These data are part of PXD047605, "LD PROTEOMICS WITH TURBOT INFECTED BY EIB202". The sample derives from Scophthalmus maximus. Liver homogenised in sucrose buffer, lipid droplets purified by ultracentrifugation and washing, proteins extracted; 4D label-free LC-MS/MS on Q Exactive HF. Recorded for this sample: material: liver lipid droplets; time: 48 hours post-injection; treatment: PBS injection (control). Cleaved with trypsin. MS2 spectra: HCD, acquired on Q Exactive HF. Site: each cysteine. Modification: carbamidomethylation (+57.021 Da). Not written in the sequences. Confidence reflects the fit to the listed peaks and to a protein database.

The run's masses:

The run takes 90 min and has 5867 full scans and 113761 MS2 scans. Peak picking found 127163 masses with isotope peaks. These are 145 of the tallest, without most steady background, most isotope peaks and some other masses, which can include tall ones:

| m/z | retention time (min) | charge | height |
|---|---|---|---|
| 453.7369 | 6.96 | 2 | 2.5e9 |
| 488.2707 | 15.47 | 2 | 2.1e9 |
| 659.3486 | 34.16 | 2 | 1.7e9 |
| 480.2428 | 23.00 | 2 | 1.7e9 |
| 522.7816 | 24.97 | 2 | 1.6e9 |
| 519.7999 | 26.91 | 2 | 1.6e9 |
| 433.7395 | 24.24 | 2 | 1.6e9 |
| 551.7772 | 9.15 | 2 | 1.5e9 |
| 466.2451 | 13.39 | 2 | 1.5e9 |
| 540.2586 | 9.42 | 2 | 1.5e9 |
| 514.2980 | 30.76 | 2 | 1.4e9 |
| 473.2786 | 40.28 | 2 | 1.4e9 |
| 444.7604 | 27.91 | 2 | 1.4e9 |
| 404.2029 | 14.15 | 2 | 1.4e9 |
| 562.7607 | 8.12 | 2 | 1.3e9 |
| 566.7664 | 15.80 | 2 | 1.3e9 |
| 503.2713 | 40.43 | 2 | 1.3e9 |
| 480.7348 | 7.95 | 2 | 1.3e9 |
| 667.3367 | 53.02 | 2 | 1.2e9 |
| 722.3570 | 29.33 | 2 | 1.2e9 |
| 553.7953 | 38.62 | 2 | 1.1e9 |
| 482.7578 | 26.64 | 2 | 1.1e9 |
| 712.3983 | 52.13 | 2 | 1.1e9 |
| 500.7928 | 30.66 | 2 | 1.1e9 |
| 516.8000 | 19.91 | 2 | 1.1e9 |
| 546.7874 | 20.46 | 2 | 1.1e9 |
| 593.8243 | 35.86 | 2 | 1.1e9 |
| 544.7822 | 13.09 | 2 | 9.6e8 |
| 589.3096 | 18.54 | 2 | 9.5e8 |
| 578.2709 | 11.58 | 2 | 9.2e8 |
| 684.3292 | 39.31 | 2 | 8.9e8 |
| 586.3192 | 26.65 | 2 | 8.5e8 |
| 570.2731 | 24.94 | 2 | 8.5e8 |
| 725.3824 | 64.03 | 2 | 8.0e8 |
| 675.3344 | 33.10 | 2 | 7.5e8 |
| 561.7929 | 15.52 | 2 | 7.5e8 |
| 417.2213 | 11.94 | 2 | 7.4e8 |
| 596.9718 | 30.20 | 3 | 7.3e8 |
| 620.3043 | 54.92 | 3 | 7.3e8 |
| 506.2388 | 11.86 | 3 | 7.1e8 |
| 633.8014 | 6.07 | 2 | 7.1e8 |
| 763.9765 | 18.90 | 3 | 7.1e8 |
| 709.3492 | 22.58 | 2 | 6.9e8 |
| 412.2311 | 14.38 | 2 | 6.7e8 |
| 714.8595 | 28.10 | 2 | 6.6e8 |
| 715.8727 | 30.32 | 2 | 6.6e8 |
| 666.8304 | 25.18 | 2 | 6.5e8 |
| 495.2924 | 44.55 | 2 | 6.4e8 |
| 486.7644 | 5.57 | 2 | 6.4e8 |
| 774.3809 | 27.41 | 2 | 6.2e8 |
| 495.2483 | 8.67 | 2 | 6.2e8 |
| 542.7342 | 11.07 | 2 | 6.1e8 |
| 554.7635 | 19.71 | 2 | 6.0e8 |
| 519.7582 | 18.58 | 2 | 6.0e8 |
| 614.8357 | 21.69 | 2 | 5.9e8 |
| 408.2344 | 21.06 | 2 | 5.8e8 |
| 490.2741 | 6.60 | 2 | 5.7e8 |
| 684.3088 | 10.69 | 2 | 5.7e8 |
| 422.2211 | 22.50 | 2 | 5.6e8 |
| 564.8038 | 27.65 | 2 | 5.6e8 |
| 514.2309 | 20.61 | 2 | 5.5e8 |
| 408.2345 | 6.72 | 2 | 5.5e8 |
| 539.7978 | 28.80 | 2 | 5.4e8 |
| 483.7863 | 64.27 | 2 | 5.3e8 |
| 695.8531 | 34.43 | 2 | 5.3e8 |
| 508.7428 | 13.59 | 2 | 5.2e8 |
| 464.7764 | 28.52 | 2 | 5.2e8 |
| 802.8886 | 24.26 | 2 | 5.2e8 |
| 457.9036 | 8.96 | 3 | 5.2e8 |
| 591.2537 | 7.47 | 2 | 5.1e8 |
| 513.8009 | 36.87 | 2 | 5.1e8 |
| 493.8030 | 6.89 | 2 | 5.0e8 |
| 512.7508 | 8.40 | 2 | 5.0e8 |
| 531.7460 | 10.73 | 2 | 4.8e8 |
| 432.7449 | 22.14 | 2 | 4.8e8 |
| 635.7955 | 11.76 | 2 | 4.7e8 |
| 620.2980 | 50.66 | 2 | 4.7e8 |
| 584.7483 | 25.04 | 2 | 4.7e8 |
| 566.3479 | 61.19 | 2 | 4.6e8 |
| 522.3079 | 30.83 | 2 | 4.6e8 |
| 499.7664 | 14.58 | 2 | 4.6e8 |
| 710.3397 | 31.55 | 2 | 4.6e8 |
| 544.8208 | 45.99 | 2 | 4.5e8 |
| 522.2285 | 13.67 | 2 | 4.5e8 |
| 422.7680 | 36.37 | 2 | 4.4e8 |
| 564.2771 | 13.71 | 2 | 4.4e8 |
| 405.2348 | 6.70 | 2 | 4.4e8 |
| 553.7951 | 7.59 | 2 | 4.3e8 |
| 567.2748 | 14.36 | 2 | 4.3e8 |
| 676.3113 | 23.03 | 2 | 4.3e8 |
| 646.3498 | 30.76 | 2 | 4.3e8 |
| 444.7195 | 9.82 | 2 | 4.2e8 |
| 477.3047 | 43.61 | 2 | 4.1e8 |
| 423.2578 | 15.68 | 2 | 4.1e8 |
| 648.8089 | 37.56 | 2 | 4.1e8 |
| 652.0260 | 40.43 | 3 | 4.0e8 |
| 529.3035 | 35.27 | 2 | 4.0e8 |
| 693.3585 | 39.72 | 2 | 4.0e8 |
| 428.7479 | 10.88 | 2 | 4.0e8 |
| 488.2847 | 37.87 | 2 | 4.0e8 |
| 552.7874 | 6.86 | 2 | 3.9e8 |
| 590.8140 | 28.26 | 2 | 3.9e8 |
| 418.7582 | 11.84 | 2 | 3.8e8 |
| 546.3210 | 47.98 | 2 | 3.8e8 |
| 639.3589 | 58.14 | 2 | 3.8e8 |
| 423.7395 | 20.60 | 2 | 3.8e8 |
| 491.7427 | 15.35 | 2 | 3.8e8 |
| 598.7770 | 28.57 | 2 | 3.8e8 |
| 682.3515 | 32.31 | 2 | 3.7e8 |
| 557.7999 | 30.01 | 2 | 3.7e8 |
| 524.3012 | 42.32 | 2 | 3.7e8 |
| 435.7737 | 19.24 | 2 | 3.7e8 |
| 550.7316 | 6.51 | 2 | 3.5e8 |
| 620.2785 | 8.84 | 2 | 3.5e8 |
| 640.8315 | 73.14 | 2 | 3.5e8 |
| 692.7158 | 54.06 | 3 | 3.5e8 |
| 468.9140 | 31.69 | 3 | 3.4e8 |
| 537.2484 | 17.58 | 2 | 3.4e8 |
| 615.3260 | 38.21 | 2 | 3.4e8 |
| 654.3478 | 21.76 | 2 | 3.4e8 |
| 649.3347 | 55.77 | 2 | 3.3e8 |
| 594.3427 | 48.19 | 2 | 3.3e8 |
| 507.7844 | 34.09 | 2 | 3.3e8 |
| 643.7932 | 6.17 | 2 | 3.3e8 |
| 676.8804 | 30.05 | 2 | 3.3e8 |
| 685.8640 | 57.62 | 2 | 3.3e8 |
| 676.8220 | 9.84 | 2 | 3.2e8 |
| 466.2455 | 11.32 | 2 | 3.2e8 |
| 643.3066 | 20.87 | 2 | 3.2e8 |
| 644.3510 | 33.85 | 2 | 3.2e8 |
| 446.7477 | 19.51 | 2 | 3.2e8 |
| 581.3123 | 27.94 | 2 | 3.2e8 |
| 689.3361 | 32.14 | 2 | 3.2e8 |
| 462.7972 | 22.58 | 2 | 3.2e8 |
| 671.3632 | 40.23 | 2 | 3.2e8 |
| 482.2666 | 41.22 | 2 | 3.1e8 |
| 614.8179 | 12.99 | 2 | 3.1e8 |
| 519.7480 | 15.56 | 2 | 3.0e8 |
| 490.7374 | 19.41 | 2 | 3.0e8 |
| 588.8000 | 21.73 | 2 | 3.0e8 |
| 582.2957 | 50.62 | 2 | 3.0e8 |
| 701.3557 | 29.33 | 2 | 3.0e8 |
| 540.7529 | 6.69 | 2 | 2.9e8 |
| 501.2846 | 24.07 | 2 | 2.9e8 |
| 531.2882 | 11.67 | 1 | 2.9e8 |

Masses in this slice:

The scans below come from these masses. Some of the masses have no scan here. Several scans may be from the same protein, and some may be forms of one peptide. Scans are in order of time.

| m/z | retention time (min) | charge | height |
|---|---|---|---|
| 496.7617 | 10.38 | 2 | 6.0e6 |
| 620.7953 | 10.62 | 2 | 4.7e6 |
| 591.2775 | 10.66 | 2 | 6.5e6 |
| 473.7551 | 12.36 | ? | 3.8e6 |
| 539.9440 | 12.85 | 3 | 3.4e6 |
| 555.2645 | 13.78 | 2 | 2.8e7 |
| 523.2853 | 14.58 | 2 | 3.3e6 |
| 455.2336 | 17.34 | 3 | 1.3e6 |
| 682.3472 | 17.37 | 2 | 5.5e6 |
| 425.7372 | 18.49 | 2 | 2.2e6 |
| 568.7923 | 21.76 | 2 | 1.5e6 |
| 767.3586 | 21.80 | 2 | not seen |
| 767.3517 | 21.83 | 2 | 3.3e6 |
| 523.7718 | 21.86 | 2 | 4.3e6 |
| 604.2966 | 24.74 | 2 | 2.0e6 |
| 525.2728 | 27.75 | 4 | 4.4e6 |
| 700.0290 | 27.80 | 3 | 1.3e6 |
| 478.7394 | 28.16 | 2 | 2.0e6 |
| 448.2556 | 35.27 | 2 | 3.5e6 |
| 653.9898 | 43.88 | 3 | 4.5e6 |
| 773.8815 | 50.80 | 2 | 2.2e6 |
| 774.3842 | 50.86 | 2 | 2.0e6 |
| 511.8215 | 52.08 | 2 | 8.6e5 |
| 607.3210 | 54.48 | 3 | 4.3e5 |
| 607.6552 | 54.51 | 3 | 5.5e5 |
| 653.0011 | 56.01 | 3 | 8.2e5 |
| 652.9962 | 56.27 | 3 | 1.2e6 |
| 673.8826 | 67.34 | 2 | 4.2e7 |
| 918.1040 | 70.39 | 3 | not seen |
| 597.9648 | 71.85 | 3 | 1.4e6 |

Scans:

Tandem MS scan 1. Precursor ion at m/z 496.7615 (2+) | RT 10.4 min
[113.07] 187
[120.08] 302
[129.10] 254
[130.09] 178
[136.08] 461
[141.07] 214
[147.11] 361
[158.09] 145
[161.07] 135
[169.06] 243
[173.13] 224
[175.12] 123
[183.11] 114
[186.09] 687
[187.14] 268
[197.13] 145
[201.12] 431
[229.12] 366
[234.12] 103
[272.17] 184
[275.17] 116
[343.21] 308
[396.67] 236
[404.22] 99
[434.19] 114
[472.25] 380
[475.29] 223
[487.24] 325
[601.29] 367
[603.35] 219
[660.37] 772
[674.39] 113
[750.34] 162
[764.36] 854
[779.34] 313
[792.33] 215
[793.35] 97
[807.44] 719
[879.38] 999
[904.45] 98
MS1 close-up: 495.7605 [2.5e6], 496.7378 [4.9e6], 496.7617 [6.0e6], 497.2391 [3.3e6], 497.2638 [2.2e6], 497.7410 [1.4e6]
Explained peaks: 660.37 y6+, 807.44 y7+, 186.09 b2+, 147.11 y1+, 120.08 F immonium, 129.10 y1-H2O+, 169.06 b2-NH3+, 475.29 y4+, 603.35 y5+, 130.09 y1-NH3+, 158.09 a2+, 275.17 y2+, 404.22 y7++, 904.45 y8-NH3+
Peptide call: ANFGQSLQK
ID confidence: 0.99

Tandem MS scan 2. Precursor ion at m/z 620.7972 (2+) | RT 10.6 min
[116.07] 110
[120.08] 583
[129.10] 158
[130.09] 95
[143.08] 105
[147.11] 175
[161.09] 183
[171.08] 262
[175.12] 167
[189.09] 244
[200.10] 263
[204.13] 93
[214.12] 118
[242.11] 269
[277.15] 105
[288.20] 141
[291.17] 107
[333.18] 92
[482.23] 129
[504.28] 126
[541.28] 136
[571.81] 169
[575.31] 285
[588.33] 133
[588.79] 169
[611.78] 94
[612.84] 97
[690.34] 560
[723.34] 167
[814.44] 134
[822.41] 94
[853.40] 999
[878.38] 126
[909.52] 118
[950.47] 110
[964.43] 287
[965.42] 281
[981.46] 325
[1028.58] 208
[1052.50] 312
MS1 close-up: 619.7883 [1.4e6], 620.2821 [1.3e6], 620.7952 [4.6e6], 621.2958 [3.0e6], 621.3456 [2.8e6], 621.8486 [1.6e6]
Explained peaks: 853.40 y7+, 690.34 y6+, 981.46 y8+, 1052.50 y9+, 964.43 y8-NH3+, 575.31 y5+, 242.11 b3-H2O+, 200.10 int AQ, 171.08 b2-H2O+, 189.09 b2+, 161.09 a2+, 175.12 y1+, 288.20 y2+, 482.23 y8-H2O++, 504.28 y4+, 611.78 p-H2O++
Peptide call: STAQYDASEIR
ID confidence: 0.99
Probably mixed in: VNTLIRPDGEK (2+), giving 147.11 y1+, 214.12 b2+, 333.18 y3+, 814.44 y7+, 909.52 b8+, 1028.58 y9+

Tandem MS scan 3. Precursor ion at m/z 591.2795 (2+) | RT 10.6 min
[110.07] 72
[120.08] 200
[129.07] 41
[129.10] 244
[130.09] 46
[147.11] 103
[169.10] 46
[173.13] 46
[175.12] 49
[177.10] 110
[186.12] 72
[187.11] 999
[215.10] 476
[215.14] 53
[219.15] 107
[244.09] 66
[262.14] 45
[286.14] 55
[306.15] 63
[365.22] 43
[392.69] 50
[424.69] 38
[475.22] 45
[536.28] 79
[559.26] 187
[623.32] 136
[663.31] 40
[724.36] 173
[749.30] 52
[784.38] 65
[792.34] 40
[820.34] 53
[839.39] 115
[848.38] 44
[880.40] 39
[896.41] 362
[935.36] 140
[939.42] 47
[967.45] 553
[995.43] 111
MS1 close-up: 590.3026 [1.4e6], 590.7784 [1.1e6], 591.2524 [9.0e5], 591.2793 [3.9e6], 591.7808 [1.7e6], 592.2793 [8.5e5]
Explained peaks: 187.11 a2+, 967.45 y10+, 215.10 b2+, 896.41 y9+, 129.10 y1-H2O+, 120.08 F immonium, 724.36 y7+, 623.32 y6+, 839.39 y8+, 147.11 y1+, 536.28 y5+, 244.09 int AGD, 286.14 b3+, 130.09 y1-NH3+, 475.22 y10-H2O++, 365.22 y3+, 129.07 int AG
Peptide call: DVAGDTSGNFAK
ID confidence: 0.90

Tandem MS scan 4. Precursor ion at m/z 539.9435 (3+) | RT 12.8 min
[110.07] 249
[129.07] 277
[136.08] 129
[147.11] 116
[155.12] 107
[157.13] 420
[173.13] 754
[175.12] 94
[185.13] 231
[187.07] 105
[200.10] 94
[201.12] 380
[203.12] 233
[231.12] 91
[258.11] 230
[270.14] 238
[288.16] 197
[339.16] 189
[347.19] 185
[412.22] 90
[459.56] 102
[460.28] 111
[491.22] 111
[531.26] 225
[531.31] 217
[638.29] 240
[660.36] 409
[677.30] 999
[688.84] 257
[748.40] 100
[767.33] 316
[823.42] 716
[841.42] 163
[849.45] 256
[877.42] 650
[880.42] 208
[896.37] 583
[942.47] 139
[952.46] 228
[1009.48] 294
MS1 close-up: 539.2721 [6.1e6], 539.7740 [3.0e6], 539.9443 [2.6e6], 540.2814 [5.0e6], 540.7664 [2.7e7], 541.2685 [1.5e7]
Explained peaks: 201.12 y2-NH3+, 688.84 y12++, 110.07 H immonium, 147.11 y1+, 459.56 y12+++
Peptide call: AAVPTIQHCLDHGAK
ID confidence: 0.60
Probably mixed in: ALEEFNSDR (2+), giving 175.12 y1+, 185.13 b2+, 491.22 y4+, 638.29 y5+, 767.33 y6+, 896.37 y7+

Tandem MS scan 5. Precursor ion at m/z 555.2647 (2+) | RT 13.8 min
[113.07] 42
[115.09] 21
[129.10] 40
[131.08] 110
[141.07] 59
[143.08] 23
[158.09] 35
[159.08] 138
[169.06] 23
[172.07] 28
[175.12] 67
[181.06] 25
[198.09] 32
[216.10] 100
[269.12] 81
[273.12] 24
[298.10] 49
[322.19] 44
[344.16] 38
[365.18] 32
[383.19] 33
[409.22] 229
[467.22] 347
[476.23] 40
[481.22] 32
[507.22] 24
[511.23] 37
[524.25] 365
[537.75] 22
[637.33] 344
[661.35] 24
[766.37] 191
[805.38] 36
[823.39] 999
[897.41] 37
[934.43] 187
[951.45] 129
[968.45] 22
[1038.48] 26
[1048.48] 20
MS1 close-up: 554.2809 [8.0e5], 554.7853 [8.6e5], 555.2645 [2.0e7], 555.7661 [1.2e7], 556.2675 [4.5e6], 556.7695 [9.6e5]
Explained peaks: 823.39 y7+, 524.25 y4+, 467.22 y8-H2O++, 637.33 y5+, 409.22 y3+, 766.37 y6+, 934.43 y8-NH3+, 159.08 b2+, 951.45 y8+, 131.08 a2+, 216.10 int SQ, 269.12 b3-H2O+, 175.12 y1+, 141.07 b2-H2O+, 322.19 y2+, 476.23 y8++, 344.16 b4+, 511.23 y9-NH3++, 805.38 y7-H2O+, 158.09 y1-NH3+, 198.09 int SQ-H2O, 1038.48 y9+, 507.22 y4-NH3+, 273.12 int SQG
Peptide call: ASQGEIDSFR
ID confidence: 0.99

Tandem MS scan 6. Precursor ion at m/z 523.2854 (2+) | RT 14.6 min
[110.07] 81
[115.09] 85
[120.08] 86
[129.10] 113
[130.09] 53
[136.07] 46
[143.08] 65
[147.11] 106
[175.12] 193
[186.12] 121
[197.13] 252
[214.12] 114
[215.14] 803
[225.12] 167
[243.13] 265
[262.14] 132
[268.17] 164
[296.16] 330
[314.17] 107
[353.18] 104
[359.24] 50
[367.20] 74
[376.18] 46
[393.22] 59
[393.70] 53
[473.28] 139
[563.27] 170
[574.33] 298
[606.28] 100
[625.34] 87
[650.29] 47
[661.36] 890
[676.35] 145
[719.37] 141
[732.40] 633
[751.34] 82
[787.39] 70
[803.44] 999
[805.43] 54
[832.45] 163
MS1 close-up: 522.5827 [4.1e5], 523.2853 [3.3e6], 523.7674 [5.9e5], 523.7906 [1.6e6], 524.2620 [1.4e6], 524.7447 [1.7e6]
Explained peaks: 803.44 y8+, 661.36 y6+, 215.14 a2+, 732.40 y7+, 296.16 b3-H2O+, 574.33 y5+, 243.13 b2+, 175.12 y1+, 225.12 b2-H2O+, 473.28 y4+, 314.17 b3+, 115.09 int AA-CO, 367.20 b4-H2O+, 143.08 int AA, 393.22 y8-H2O++, 359.24 y3+
Peptide call: ELAASTNALR
ID confidence: 0.99

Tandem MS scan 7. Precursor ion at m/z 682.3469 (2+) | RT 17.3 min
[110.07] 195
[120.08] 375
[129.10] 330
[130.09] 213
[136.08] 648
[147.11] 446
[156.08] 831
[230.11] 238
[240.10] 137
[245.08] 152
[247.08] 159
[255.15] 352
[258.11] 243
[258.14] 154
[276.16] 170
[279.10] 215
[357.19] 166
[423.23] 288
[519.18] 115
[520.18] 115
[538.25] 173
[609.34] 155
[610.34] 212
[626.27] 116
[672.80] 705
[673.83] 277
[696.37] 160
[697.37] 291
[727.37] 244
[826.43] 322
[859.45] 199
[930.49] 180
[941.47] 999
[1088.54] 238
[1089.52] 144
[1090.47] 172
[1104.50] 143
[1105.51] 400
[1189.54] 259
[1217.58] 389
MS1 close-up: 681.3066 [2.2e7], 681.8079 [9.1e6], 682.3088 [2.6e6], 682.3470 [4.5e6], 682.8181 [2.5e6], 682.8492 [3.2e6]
Explained peaks: 941.47 b9+, 147.11 y1+, 1217.58 b11+, 120.08 F immonium, 129.10 y1-H2O+, 423.23 y3+, 673.83 p-NH3++, 727.37 b7+, 1088.54 b10+, 130.09 y1-NH3+, 538.25 y4+, 276.16 y2+, 357.19 b3+, 258.14 y2-H2O+
Peptide call: RAEPSSVVDFEK
ID confidence: 0.99

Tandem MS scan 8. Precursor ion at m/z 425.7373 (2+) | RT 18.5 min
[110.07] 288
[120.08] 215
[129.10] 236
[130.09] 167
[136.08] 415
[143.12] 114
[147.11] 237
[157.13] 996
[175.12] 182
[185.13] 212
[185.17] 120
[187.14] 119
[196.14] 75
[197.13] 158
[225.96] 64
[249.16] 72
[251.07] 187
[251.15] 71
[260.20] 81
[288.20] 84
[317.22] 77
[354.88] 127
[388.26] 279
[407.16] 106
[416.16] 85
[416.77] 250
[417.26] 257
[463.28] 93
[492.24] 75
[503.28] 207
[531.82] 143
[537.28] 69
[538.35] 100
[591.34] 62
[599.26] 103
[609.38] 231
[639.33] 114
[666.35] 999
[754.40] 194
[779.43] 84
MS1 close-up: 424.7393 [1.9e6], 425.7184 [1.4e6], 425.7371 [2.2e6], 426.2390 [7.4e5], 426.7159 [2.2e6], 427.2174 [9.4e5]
Explained peaks: 666.35 y6+, 157.13 a2+, 136.08 Y immonium, 388.26 y4+, 147.11 y1+, 129.10 y1-H2O+, 185.13 b2+, 503.28 y5+, 130.09 y1-NH3+, 407.16 int YDAG, 779.43 y7+, 260.20 y2+, 317.22 y3+
Peptide call: ALYDAGIK
ID confidence: 0.99

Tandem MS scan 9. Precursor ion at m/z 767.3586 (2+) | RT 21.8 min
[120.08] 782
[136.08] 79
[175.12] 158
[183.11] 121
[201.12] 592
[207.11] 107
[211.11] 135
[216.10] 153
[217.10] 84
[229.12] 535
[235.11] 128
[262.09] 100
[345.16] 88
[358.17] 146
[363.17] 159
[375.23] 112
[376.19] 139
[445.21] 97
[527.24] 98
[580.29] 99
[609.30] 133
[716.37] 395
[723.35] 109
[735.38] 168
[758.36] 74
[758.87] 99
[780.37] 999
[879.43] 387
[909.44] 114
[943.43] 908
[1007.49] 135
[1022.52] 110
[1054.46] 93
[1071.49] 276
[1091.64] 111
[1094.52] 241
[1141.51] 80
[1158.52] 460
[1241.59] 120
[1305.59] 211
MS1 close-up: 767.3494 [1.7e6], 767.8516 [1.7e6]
Explained peaks: 780.37 y7+, 943.43 y8+, 120.08 F immonium, 201.12 a2+, 229.12 b2+, 1158.52 y10+, 716.37 y7-CH4SO+, 879.43 y8-CH4SO+, 1071.49 y9+, 1094.52 y10-CH4SO+, 1305.59 y11+, 363.17 int FSQ, 175.12 y1+, 216.10 int SQ, 358.17 b3-H2O+, 376.19 b3+, 211.11 b2-H2O+, 1007.49 y9-CH4SO+, 609.30 y5+, 235.11 int FS, 1241.59 y11-CH4SO+, 375.23 y3+, 723.35 y6+, 207.11 int FS-CO, 527.24 y9-H2O++, 445.21 b4-H2O+, 1054.46 y9-NH3+, 345.16 int FSQ-H2O, 217.10 int FS-H2O, 136.08 Y immonium
Peptide call: EVFSQYGNSM[Oxidation]SIR
ID confidence: 0.90

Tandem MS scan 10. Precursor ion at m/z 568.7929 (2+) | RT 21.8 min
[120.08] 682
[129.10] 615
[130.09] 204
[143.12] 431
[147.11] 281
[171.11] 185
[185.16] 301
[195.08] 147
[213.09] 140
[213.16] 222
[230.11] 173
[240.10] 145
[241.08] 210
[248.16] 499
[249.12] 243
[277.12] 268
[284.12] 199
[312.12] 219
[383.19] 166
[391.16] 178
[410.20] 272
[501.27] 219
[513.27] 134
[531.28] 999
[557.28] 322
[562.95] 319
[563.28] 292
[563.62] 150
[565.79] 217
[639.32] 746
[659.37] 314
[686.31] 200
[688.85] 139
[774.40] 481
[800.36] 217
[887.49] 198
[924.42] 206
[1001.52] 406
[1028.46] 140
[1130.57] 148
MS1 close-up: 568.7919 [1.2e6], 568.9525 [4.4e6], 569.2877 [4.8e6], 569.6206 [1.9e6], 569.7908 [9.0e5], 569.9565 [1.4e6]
Explained peaks: none
Peptide call: unknown

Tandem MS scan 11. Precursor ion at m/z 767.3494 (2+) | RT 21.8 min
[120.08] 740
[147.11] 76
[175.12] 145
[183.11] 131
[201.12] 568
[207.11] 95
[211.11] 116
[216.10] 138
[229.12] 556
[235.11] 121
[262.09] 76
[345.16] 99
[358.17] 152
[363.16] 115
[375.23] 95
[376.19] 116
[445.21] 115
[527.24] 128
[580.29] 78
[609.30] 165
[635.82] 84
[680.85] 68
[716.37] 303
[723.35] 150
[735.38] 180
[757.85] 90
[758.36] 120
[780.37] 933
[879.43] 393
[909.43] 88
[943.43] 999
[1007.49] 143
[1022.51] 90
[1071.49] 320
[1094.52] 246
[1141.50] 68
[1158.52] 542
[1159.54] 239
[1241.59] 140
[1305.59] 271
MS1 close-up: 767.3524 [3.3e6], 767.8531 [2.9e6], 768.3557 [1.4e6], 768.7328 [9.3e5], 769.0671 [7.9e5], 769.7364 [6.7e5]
Same precursor as scan 9 and at about the same time. The peaks in common include scan 9's y3+, y5+, y6+, y7+, y8+, y9+, y10+ and y11+.
Explained peaks: 943.43 y8+, 780.37 y7+, 120.08 F immonium, 201.12 a2+, 229.12 b2+, 1158.52 y10+, 879.43 y8-CH4SO+, 1071.49 y9+, 716.37 y7-CH4SO+, 1305.59 y11+, 1094.52 y10-CH4SO+, 609.30 y5+, 358.17 b3-H2O+, 723.35 y6+, 175.12 y1+, 1007.49 y9-CH4SO+, 1241.59 y11-CH4SO+, 216.10 int SQ, 527.24 y9-H2O++, 235.11 int FS, 211.11 b2-H2O+, 376.19 b3+, 445.21 b4-H2O+, 363.16 int FSQ, 345.16 int FSQ-H2O, 375.23 y3+, 207.11 int FS-CO, 1141.50 y10-NH3+
Peptide call: EVFSQYGNSM[Oxidation]SIR
ID confidence: 0.90

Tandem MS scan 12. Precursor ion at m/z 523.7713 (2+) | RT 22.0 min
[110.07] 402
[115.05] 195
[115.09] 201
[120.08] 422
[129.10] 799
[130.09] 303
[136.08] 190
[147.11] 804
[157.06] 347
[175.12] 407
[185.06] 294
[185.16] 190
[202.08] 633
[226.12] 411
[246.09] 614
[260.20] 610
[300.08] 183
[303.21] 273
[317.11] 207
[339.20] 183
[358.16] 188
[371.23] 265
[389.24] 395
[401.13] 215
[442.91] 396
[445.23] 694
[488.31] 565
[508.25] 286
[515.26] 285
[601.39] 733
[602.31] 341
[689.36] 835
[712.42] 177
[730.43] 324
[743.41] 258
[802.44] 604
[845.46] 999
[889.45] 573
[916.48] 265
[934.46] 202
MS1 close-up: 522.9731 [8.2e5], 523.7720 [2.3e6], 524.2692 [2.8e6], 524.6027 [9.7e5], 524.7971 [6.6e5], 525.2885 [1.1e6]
Explained peaks: 845.46 y7+, 147.11 y1+, 129.10 y1-H2O+, 601.39 y5+, 202.08 b2+, 260.20 y2+, 488.31 y4+, 389.24 y3+, 730.43 y6+, 130.09 y1-NH3+, 185.06 b2-NH3+, 515.26 p-NH3++, 371.23 y3-H2O+, 317.11 b3+, 358.16 int DEL, 300.08 b3-NH3+, 712.42 y6-H2O+
Peptide call: SNDELVEIK
ID confidence: 0.99

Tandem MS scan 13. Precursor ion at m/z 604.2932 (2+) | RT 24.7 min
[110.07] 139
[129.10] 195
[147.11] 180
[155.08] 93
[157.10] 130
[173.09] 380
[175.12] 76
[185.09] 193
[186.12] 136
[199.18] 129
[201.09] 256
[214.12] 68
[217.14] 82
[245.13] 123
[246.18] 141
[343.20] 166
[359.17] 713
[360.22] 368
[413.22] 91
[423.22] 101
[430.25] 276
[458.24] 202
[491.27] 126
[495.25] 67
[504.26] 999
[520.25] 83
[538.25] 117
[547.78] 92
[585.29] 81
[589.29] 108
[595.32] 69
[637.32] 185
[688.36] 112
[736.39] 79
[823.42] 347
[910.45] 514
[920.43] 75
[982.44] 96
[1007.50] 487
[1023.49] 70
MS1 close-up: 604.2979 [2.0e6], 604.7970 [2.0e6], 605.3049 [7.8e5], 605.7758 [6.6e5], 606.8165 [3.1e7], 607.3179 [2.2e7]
Compared with scan 7, the neutral mass is about 156.11 Da lighter. The peaks in common include that scan's y1+, y3+ and y4+. Moved by the same mass: scan 7's b3+ to 201.09 (b2+ here).
Explained peaks: 504.26 y9++, 910.45 y8+, 1007.50 y9+, 173.09 a2+, 823.42 y7+, 201.09 b2+, 129.10 y1-H2O+, 185.09 int PS, 637.32 y5+, 147.11 y1+, 157.10 int PS-CO, 538.25 y4+, 423.22 y3+, 585.29 int PSSVVD, 736.39 y6+, 495.25 y9-H2O++
Peptide call: AEPSSVVDFEK
ID confidence: 0.99

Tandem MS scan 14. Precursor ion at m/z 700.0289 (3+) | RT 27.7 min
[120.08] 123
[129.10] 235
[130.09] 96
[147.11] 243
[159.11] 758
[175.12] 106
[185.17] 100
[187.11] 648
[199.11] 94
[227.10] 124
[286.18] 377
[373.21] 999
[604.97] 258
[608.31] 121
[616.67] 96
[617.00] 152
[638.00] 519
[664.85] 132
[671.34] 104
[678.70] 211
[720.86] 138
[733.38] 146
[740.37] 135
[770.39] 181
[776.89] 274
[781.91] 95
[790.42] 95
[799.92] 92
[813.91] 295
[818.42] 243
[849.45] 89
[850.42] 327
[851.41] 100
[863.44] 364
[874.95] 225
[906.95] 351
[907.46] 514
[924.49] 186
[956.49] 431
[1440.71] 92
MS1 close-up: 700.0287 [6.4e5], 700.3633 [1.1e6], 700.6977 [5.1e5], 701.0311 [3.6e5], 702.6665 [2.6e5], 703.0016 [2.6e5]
Explained peaks: 373.21 y3+, 159.11 a2+, 187.11 b2+, 638.00 y17+++, 956.49 y17++, 286.18 b3+, 863.44 b16++, 906.95 y16++, 850.42 y15++, 813.91 b15++, 776.89 y14++, 604.97 y16+++, 818.42 y15-CH4SO++, 147.11 y1+, 129.10 y1-H2O+, 874.95 y16-CH4SO++, 678.70 p-CH4SO+++, 924.49 y17-CH4SO++, 770.39 b7+, 733.38 y6+, 740.37 b14++, 664.85 y12++, 227.10 int PE, 120.08 F immonium, 608.31 y11++, 130.09 y1-NH3+, 790.42 y7+, 199.11 int PE-CO
Peptide call: SVVLM[Oxidation]SHLGRPDGNFVPEK
ID confidence: 0.99

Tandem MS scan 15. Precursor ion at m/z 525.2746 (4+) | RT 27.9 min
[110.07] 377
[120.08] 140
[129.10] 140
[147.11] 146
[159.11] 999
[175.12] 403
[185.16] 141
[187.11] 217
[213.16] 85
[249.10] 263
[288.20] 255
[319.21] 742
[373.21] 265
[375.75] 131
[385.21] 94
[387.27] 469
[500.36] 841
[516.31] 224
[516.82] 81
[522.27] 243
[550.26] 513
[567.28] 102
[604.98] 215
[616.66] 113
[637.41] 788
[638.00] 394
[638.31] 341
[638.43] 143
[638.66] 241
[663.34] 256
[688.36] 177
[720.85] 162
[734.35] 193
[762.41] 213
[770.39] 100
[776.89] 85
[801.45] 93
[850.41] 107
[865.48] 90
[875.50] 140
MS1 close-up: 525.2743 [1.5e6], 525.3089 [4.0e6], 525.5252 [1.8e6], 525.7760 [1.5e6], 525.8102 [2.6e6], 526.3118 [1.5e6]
The same neutral mass as scan 14, in a different charge state and at about the same time. Shared peaks include that scan's b2+, b7+, y1+, y3+, y14++, y15++, y16+++ and y17+++.
Explained peaks: 159.11 a2+, 638.00 y17+++, 110.07 H immonium, 373.21 y3+, 187.11 b2+, 604.98 y16+++, 147.11 y1+, 129.10 y1-H2O+, 120.08 F immonium, 850.41 y15++, 567.28 y15+++, 770.39 b7+, 776.89 y14++
Peptide call: SVVLM[Oxidation]SHLGRPDGNFVPEK
ID confidence: 0.90

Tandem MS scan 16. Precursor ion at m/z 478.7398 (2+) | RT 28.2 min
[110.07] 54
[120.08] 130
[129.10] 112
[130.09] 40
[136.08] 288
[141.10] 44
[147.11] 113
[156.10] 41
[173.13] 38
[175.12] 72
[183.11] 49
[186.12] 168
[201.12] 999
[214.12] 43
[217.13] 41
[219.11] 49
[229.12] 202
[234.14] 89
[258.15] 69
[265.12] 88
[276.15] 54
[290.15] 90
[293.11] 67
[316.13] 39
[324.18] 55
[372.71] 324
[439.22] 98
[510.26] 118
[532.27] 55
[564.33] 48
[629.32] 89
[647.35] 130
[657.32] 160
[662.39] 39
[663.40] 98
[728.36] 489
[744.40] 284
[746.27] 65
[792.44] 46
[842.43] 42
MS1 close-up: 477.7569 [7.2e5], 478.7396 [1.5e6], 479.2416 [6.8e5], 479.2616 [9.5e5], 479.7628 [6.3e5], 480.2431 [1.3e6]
Explained peaks: 201.12 a2+, 728.36 y6+, 136.08 Y immonium, 229.12 b2+, 657.32 y5+, 120.08 F immonium, 510.26 y4+, 147.11 y1+, 129.10 y1-H2O+, 439.22 y3+, 290.15 int AFA, 265.12 int YE-CO, 258.15 y2-H2O+, 293.11 int YE, 276.15 y2+, 219.11 int AF, 130.09 y1-NH3+
Peptide call: DIAFAYEK
ID confidence: 0.98

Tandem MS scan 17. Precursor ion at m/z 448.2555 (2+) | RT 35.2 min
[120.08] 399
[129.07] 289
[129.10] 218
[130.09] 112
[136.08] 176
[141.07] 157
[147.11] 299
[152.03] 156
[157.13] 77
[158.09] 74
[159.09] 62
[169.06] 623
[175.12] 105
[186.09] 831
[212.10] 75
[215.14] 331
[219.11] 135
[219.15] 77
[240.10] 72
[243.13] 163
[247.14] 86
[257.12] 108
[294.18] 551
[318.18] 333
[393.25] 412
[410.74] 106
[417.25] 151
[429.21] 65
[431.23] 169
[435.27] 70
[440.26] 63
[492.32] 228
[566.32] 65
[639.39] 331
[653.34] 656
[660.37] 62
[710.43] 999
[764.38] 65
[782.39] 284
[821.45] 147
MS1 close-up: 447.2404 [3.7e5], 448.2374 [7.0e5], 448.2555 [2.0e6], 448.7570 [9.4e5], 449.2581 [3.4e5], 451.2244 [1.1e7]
Explained peaks: 710.43 y6+, 186.09 b2+, 169.06 b2-NH3+, 294.18 y2+, 393.25 y3+, 120.08 F immonium, 318.18 int AFV, 639.39 y5+, 147.11 y1+, 492.32 y4+, 129.10 y1-H2O+, 417.25 int AFVV, 821.45 y7-NH3+, 219.11 int AF, 130.09 y1-NH3+, 257.12 b3+, 247.14 int FV, 219.15 int FV-CO, 158.09 a2+, 240.10 b3-NH3+
Peptide call: GQAFVVFK
ID confidence: 0.99

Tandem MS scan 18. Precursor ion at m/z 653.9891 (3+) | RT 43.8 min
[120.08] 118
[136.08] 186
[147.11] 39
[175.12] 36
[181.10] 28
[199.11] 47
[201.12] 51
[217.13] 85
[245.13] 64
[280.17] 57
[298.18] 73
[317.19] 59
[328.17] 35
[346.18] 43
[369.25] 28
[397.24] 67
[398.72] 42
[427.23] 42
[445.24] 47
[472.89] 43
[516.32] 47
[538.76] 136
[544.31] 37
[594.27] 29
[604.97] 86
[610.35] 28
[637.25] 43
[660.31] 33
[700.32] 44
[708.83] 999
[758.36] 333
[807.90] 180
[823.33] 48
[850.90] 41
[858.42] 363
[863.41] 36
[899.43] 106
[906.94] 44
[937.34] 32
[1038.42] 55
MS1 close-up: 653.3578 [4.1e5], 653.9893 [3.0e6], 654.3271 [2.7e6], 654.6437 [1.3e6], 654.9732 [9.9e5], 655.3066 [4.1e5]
Explained peaks: 708.83 y13++, 858.42 y16++, 758.36 y14++, 807.90 y15++, 538.76 y9++, 120.08 F immonium, 604.97 y17+++, 217.13 a2+, 298.18 int PTV, 397.24 int PTVV, 245.13 b2+, 317.19 y3+, 280.17 int PTV-H2O, 201.12 int TV, 445.24 b4+, 516.32 a5+, 199.11 int PT, 700.32 y13-NH3++, 906.94 y17++, 346.18 b3+, 427.23 b4-H2O+, 544.31 b5+, 175.12 y1+, 328.17 b3-H2O+, 660.31 y12++, 181.10 int PT-H2O
Peptide call: FPTVVPAGDFEPDRDAAR
ID confidence: 0.99

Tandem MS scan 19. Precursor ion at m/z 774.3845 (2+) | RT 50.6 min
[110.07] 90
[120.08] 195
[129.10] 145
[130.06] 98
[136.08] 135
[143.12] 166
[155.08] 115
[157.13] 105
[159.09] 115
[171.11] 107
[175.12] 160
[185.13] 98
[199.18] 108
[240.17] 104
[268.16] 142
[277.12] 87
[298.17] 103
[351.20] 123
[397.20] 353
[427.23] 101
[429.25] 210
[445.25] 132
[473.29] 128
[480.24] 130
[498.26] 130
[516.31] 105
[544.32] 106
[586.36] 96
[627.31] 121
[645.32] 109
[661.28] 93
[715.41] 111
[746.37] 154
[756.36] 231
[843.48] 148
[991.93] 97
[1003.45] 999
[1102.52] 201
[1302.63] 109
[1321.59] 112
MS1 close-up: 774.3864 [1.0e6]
Explained peaks: 1003.45 y9+, 1102.52 y10+, 120.08 F immonium, 175.12 y1+, 268.16 int VPA, 445.25 b4+, 1302.63 y12+, 544.32 b5+, 298.17 int PTV, 427.23 b4-H2O+
Peptide call: FPTVVPAGDFEPDR at M+1
ID confidence: 0.75

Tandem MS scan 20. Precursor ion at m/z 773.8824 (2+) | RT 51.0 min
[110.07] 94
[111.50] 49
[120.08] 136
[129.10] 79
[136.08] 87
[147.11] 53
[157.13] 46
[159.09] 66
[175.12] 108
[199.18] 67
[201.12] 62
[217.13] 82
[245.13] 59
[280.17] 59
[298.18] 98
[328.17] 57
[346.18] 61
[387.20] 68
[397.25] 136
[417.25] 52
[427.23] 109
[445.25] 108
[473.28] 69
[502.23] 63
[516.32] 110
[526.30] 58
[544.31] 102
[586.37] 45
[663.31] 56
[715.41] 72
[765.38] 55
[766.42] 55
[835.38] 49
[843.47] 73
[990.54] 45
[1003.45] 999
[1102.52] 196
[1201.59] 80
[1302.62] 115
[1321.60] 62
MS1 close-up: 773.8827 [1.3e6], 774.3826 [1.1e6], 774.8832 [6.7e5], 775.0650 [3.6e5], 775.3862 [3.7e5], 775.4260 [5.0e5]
Compared with scan 18, this peptide measures about 413.20 Da lighter. The peaks in common include that scan's b2+, b3+, b4+, b5+ and y1+. Shifted by that mass, divided by the ion's charge: scan 18's y13++ to 502.23 (y9++ here).
Explained peaks: 1003.45 y9+, 1102.52 y10+, 120.08 F immonium, 397.25 int PTVV, 1302.62 y12+, 516.32 a5+, 427.23 b4-H2O+, 175.12 y1+, 445.25 b4+, 544.31 b5+, 298.18 int PTV, 217.13 a2+, 1201.59 y11+, 387.20 y3+, 502.23 y9++, 201.12 int TV, 346.18 b3+, 245.13 b2+, 280.17 int PTV-H2O, 526.30 b5-H2O+, 328.17 b3-H2O+, 663.31 y5+, 765.38 p-NH3++, 417.25 a4+
Peptide call: FPTVVPAGDFEPDR
ID confidence: 0.99

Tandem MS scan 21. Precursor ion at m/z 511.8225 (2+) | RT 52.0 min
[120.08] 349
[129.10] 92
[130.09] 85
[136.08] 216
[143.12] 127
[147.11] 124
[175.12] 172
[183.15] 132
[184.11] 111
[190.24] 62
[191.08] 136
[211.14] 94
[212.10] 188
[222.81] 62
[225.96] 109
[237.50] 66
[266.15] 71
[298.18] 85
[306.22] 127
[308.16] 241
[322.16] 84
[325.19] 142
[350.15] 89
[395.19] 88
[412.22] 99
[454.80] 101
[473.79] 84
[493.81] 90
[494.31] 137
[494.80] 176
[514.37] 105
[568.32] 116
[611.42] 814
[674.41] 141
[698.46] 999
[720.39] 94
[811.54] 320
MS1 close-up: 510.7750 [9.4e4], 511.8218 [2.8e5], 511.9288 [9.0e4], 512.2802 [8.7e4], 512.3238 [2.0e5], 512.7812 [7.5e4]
Explained peaks: 698.46 y6+, 611.42 y5+, 811.54 y7+, 308.16 b3-NH3+, 212.10 b2+, 175.12 y1+, 325.19 b3+, 183.15 int PL-CO, 306.22 y5++, 184.11 a2+, 514.37 y4+, 454.80 y8++, 412.22 b4+, 211.14 int PL, 395.19 b4-NH3+, 298.18 int PLS
Peptide call: NPLSPLLLR
ID confidence: 0.99

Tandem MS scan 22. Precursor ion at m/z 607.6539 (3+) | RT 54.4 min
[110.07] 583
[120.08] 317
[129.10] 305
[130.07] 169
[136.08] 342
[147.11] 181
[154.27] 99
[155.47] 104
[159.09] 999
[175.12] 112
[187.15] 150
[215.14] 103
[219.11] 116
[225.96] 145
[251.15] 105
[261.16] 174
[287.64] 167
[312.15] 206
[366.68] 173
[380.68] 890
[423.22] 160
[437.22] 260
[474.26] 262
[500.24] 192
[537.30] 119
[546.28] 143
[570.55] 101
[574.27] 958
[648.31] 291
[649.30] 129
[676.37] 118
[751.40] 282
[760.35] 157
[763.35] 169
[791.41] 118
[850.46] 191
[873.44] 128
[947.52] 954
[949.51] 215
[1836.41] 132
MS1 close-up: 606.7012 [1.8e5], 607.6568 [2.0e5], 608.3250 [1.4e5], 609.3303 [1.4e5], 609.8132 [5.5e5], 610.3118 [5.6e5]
Explained peaks: 159.09 W immonium, 574.27 b5+, 947.52 y9+, 380.68 b6++, 110.07 H immonium, 136.08 Y immonium, 129.10 y1-H2O+, 751.40 y7+, 474.26 y9++, 437.22 b4+, 312.15 int PVD, 850.46 y8+, 147.11 y1+, 261.16 y3+, 287.64 b5++, 760.35 b6+, 873.44 b7+, 537.30 y5+, 251.15 b2+
Peptide call: HLADHWLPVDVYIGGK at M+1
ID confidence: 0.99

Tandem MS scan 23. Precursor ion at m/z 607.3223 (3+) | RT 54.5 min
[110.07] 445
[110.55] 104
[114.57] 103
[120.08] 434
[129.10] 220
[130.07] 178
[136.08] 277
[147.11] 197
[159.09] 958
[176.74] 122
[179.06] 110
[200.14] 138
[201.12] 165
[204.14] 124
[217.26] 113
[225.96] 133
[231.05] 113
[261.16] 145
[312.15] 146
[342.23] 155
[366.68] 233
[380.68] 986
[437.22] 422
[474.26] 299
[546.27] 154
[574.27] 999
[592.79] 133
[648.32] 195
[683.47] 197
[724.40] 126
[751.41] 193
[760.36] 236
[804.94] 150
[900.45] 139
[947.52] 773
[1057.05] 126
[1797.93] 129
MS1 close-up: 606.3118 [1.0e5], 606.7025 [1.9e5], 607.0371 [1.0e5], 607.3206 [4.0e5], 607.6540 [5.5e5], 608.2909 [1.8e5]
Explained peaks: 574.27 b5+, 380.68 b6++, 159.09 W immonium, 947.52 y9+, 110.07 H immonium, 437.22 b4+, 474.26 y9++, 136.08 Y immonium, 760.36 b6+, 129.10 y1-H2O+, 147.11 y1+, 751.41 y7+, 546.27 a5+, 312.15 int PVD, 261.16 y3+, 592.79 b10++, 204.14 y2+
Peptide call: HLADHWLPVDVYIGGK
ID confidence: 0.99

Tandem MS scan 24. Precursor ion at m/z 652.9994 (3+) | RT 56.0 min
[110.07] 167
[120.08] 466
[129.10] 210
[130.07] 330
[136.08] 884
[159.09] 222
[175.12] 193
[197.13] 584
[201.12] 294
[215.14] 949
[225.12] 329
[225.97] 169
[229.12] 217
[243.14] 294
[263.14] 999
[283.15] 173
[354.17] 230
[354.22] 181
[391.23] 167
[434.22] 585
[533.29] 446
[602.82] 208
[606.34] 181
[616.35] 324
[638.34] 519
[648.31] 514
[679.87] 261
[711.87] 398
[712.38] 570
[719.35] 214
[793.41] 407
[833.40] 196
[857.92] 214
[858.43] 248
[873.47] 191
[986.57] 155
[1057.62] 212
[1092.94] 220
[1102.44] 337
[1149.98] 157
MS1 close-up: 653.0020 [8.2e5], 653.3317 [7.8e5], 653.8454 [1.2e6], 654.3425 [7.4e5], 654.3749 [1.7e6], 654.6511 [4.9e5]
Explained peaks: 263.14 y2+, 215.14 a2+, 136.08 Y immonium, 712.38 y12++ isotope, 638.34 y11++, 120.08 F immonium, 793.41 y13++, 711.87 y12++, 225.12 b2-H2O+, 616.35 y5+, 243.14 b2+, 679.87 y12-CH4SO++, 354.17 b3-H2O+, 857.92 y14++, 1057.62 y9+, 602.82 y10++, 873.47 y7+, 606.34 y11-CH4SO++, 354.22 int KPQ, 391.23 y3+, 986.57 y8+
Peptide call: ELEYFAM[Oxidation]ALEKPQKPF
ID confidence: 0.99

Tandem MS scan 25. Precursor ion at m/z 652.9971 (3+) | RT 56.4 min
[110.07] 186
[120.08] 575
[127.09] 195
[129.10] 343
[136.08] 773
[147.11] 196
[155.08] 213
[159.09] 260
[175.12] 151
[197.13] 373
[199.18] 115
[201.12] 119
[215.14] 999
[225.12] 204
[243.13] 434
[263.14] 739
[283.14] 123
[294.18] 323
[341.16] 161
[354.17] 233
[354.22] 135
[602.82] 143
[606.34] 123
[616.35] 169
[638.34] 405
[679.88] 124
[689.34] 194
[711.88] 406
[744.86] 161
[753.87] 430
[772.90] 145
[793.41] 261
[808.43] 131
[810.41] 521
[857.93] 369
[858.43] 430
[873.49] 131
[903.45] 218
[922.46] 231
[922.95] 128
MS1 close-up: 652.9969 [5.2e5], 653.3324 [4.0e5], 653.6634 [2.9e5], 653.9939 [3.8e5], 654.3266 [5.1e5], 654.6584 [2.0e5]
The same precursor as scan 24 and at about the same time. Shared peaks include that scan's y2+, y5+, y7+, y10++, y11++, y12++, y13++ and y14++.
Explained peaks: 215.14 a2+, 136.08 Y immonium, 263.14 y2+, 120.08 F immonium, 243.13 b2+, 858.43 y14++ isotope, 711.88 y12++, 638.34 y11++, 857.93 y14++, 793.41 y13++, 354.17 b3-H2O+, 225.12 b2-H2O+, 616.35 y5+, 602.82 y10++, 354.22 int KPQ, 873.49 y7+, 679.88 y12-CH4SO++, 606.34 y11-CH4SO++
Peptide call: ELEYFAM[Oxidation]ALEKPQKPF
ID confidence: 0.99

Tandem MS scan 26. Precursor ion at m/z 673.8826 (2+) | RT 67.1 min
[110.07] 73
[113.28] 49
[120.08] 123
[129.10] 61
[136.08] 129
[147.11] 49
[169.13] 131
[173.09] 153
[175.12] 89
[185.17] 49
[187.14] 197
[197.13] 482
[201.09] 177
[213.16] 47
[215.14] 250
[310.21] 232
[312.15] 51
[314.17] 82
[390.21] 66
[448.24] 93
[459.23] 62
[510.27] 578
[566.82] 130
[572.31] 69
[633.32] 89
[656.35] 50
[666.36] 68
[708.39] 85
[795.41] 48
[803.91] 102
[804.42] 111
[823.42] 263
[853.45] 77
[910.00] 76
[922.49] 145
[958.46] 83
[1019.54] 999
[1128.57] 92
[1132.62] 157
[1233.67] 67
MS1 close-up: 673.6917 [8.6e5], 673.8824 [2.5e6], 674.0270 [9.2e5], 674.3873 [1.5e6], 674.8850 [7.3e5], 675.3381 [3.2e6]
Explained peaks: 1019.54 y9+, 510.27 y9++, 197.13 b2-H2O+, 823.42 y7+, 215.14 b2+, 310.21 b3-H2O+, 187.14 a2+, 201.09 int AE, 1132.62 y10+, 173.09 int TA, 922.49 y8+, 566.82 y10++, 120.08 F immonium, 448.24 y4+, 708.39 y6+, 1233.67 y11+, 459.23 int PVDF, 129.10 y1-H2O+, 312.15 int PVD, 147.11 y1+
Peptide call: ITLPVDFITAEK
ID confidence: 0.99

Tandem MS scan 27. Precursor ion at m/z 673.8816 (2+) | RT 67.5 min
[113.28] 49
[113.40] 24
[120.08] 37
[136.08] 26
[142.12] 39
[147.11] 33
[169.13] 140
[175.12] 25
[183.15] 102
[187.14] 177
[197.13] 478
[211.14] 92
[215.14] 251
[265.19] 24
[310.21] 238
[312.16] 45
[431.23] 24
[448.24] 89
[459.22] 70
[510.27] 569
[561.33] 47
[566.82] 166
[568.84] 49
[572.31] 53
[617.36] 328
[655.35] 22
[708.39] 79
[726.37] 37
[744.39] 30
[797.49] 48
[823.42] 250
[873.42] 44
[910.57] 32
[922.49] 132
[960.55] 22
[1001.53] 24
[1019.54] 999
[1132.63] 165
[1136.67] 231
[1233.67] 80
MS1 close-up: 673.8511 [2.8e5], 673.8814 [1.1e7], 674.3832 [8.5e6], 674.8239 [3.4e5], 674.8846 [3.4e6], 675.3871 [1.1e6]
The same precursor as scan 26 and at about the same time. The peaks in common include scan 26's y6+, y7+, y8+, y9+, y9++, y10+, y10++ and y11+.
Explained peaks: 1019.54 y9+, 510.27 y9++, 197.13 b2-H2O+, 215.14 b2+, 823.42 y7+, 310.21 b3-H2O+, 187.14 a2+, 566.82 y10++, 1132.63 y10+, 922.49 y8+, 183.15 int LP-CO, 211.14 int LP, 448.24 y4+, 1233.67 y11+, 708.39 y6+, 459.22 int PVDF, 572.31 int PVDFI, 561.33 y5+, 312.16 int PVD, 120.08 F immonium, 147.11 y1+, 1001.53 y9-H2O+
Peptide call: ITLPVDFITAEK
ID confidence: 0.99

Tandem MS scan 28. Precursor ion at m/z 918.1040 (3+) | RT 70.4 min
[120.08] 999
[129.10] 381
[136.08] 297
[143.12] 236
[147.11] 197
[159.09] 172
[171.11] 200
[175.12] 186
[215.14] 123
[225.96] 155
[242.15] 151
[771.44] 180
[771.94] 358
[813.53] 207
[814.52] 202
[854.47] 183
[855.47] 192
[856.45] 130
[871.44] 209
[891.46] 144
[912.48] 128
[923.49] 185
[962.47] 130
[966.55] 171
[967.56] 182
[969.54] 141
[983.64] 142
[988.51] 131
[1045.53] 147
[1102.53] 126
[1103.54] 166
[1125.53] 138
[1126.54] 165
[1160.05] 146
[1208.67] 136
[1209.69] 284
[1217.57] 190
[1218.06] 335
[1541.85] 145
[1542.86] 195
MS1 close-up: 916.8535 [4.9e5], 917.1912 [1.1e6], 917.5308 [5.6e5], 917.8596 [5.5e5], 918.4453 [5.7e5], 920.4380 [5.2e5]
Explained peaks: none
Peptide call: not identified

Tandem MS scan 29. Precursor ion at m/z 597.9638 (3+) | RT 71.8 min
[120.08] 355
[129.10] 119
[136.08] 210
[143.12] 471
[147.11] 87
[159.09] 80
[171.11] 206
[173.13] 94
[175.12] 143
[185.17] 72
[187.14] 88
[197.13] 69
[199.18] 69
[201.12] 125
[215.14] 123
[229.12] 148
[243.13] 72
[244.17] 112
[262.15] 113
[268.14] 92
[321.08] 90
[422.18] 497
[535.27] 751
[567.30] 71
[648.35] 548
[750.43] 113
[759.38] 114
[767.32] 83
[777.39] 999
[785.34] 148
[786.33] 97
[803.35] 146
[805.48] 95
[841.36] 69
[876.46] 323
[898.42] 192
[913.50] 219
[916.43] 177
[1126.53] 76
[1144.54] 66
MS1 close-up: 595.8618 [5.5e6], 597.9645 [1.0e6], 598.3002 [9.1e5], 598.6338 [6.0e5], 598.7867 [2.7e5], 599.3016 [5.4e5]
Explained peaks: 777.39 y6+, 535.27 y4+, 648.35 y5+, 422.18 y3+, 143.12 a2+, 876.46 y7+, 171.11 b2+, 898.42 b9-H2O+, 916.43 b9+, 229.12 int VE, 785.34 b8-H2O+, 175.12 y1+, 201.12 int VE-CO, 215.14 int TL, 759.38 y6-H2O+, 262.15 y2+, 268.14 y4++, 187.14 int TL-CO, 1126.53 b11-H2O+, 243.13 int EI, 197.13 int TL-H2O, 1144.54 b11+
Peptide call: GLGTDEETLVEILCSR
ID confidence: 0.99

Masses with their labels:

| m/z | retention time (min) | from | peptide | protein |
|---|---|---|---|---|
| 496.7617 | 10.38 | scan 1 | ANFGQSLQK | ANXA2 |
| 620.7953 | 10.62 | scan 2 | STAQYDASEIR | ANXA2 |
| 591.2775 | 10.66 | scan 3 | DVAGDTSGNFAK | ANXA2 |
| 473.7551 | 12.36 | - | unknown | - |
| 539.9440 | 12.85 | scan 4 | AAVPTIQHCLDHGAK (uncertain) | pgk1, if the peptide is right |
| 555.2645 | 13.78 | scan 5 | ASQGEIDSFR | pgk1 |
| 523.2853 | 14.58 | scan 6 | ELAASTNALR | snrpb2 |
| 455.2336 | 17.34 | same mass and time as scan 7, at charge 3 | RAEPSSVVDFEK | ANXA2 |
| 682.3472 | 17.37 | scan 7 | RAEPSSVVDFEK | ANXA2 |
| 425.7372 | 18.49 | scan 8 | ALYDAGIK | ANXA2 |
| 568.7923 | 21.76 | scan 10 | unknown | - |
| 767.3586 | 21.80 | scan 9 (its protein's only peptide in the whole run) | EVFSQYGNSM[Oxidation]SIR | Polyadenylate-binding protein (A0A2U9D0W6) (rests on one peptide) |
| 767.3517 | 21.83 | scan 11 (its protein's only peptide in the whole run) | EVFSQYGNSM[Oxidation]SIR | Polyadenylate-binding protein (A0A2U9D0W6) (rests on one peptide) |
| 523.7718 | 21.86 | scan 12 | SNDELVEIK | ANXA2 |
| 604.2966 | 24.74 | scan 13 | AEPSSVVDFEK | ANXA2 |
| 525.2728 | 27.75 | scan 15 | SVVLM[Oxidation]SHLGRPDGNFVPEK | pgk1 |
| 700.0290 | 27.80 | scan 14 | SVVLM[Oxidation]SHLGRPDGNFVPEK | pgk1 |
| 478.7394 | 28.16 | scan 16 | DIAFAYEK | ANXA2 |
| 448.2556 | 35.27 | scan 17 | GQAFVVFK | snrpb2 |
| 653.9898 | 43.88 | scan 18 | FPTVVPAGDFEPDRDAAR | ANXA2 |
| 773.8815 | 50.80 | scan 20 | FPTVVPAGDFEPDR | ANXA2 |
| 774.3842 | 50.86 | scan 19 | FPTVVPAGDFEPDR at M+1 (uncertain) | ANXA2, if the peptide is right |
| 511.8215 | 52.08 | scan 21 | NPLSPLLLR | LARS2 |
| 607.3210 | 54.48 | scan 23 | HLADHWLPVDVYIGGK | LARS2 |
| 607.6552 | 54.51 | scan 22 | HLADHWLPVDVYIGGK at M+1 | LARS2 |
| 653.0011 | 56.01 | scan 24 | ELEYFAM[Oxidation]ALEKPQKPF | pgk1 |
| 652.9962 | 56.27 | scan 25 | ELEYFAM[Oxidation]ALEKPQKPF | pgk1 |
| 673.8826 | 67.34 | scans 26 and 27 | ITLPVDFITAEK | pgk1 |
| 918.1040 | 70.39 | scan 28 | unknown | - |
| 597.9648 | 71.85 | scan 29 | GLGTDEETLVEILCSR | ANXA2 |

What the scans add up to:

- Scans 1, 2, 3, 7, 8, 12, 13, 16, 18, 20 and 29: 11 peptides of Annexin (ANXA2, A0A8D3DYC3). These scans cover residues 22-39, 68-75, 103-113, 118-142, 156-167, 177-188, 195-202 and 307-315 of its 368 residues. Scan 19 may belong here too.
- Scans 5, 14, 15, 24, 25, 26 and 27: 4 peptides of Phosphoglycerate kinase (pgk1, A0A2U9B7V9). These scans cover residues 57-75, 142-151, 193-208 and 280-291 of its 417 residues. Scan 4 may belong here too.
- Scans 6 and 17: 2 peptides of Putative U2 small nuclear ribonucleoprotein B (snrpb2, A0A2U9BN85). These scans cover residues 50-67 of its 218 residues.
- Scans 21, 22 and 23: 2 peptides of leucine--tRNA ligase (LARS2, A0A2U9AYV1). These scans cover residues 547-562 and 809-817 of its 904 residues.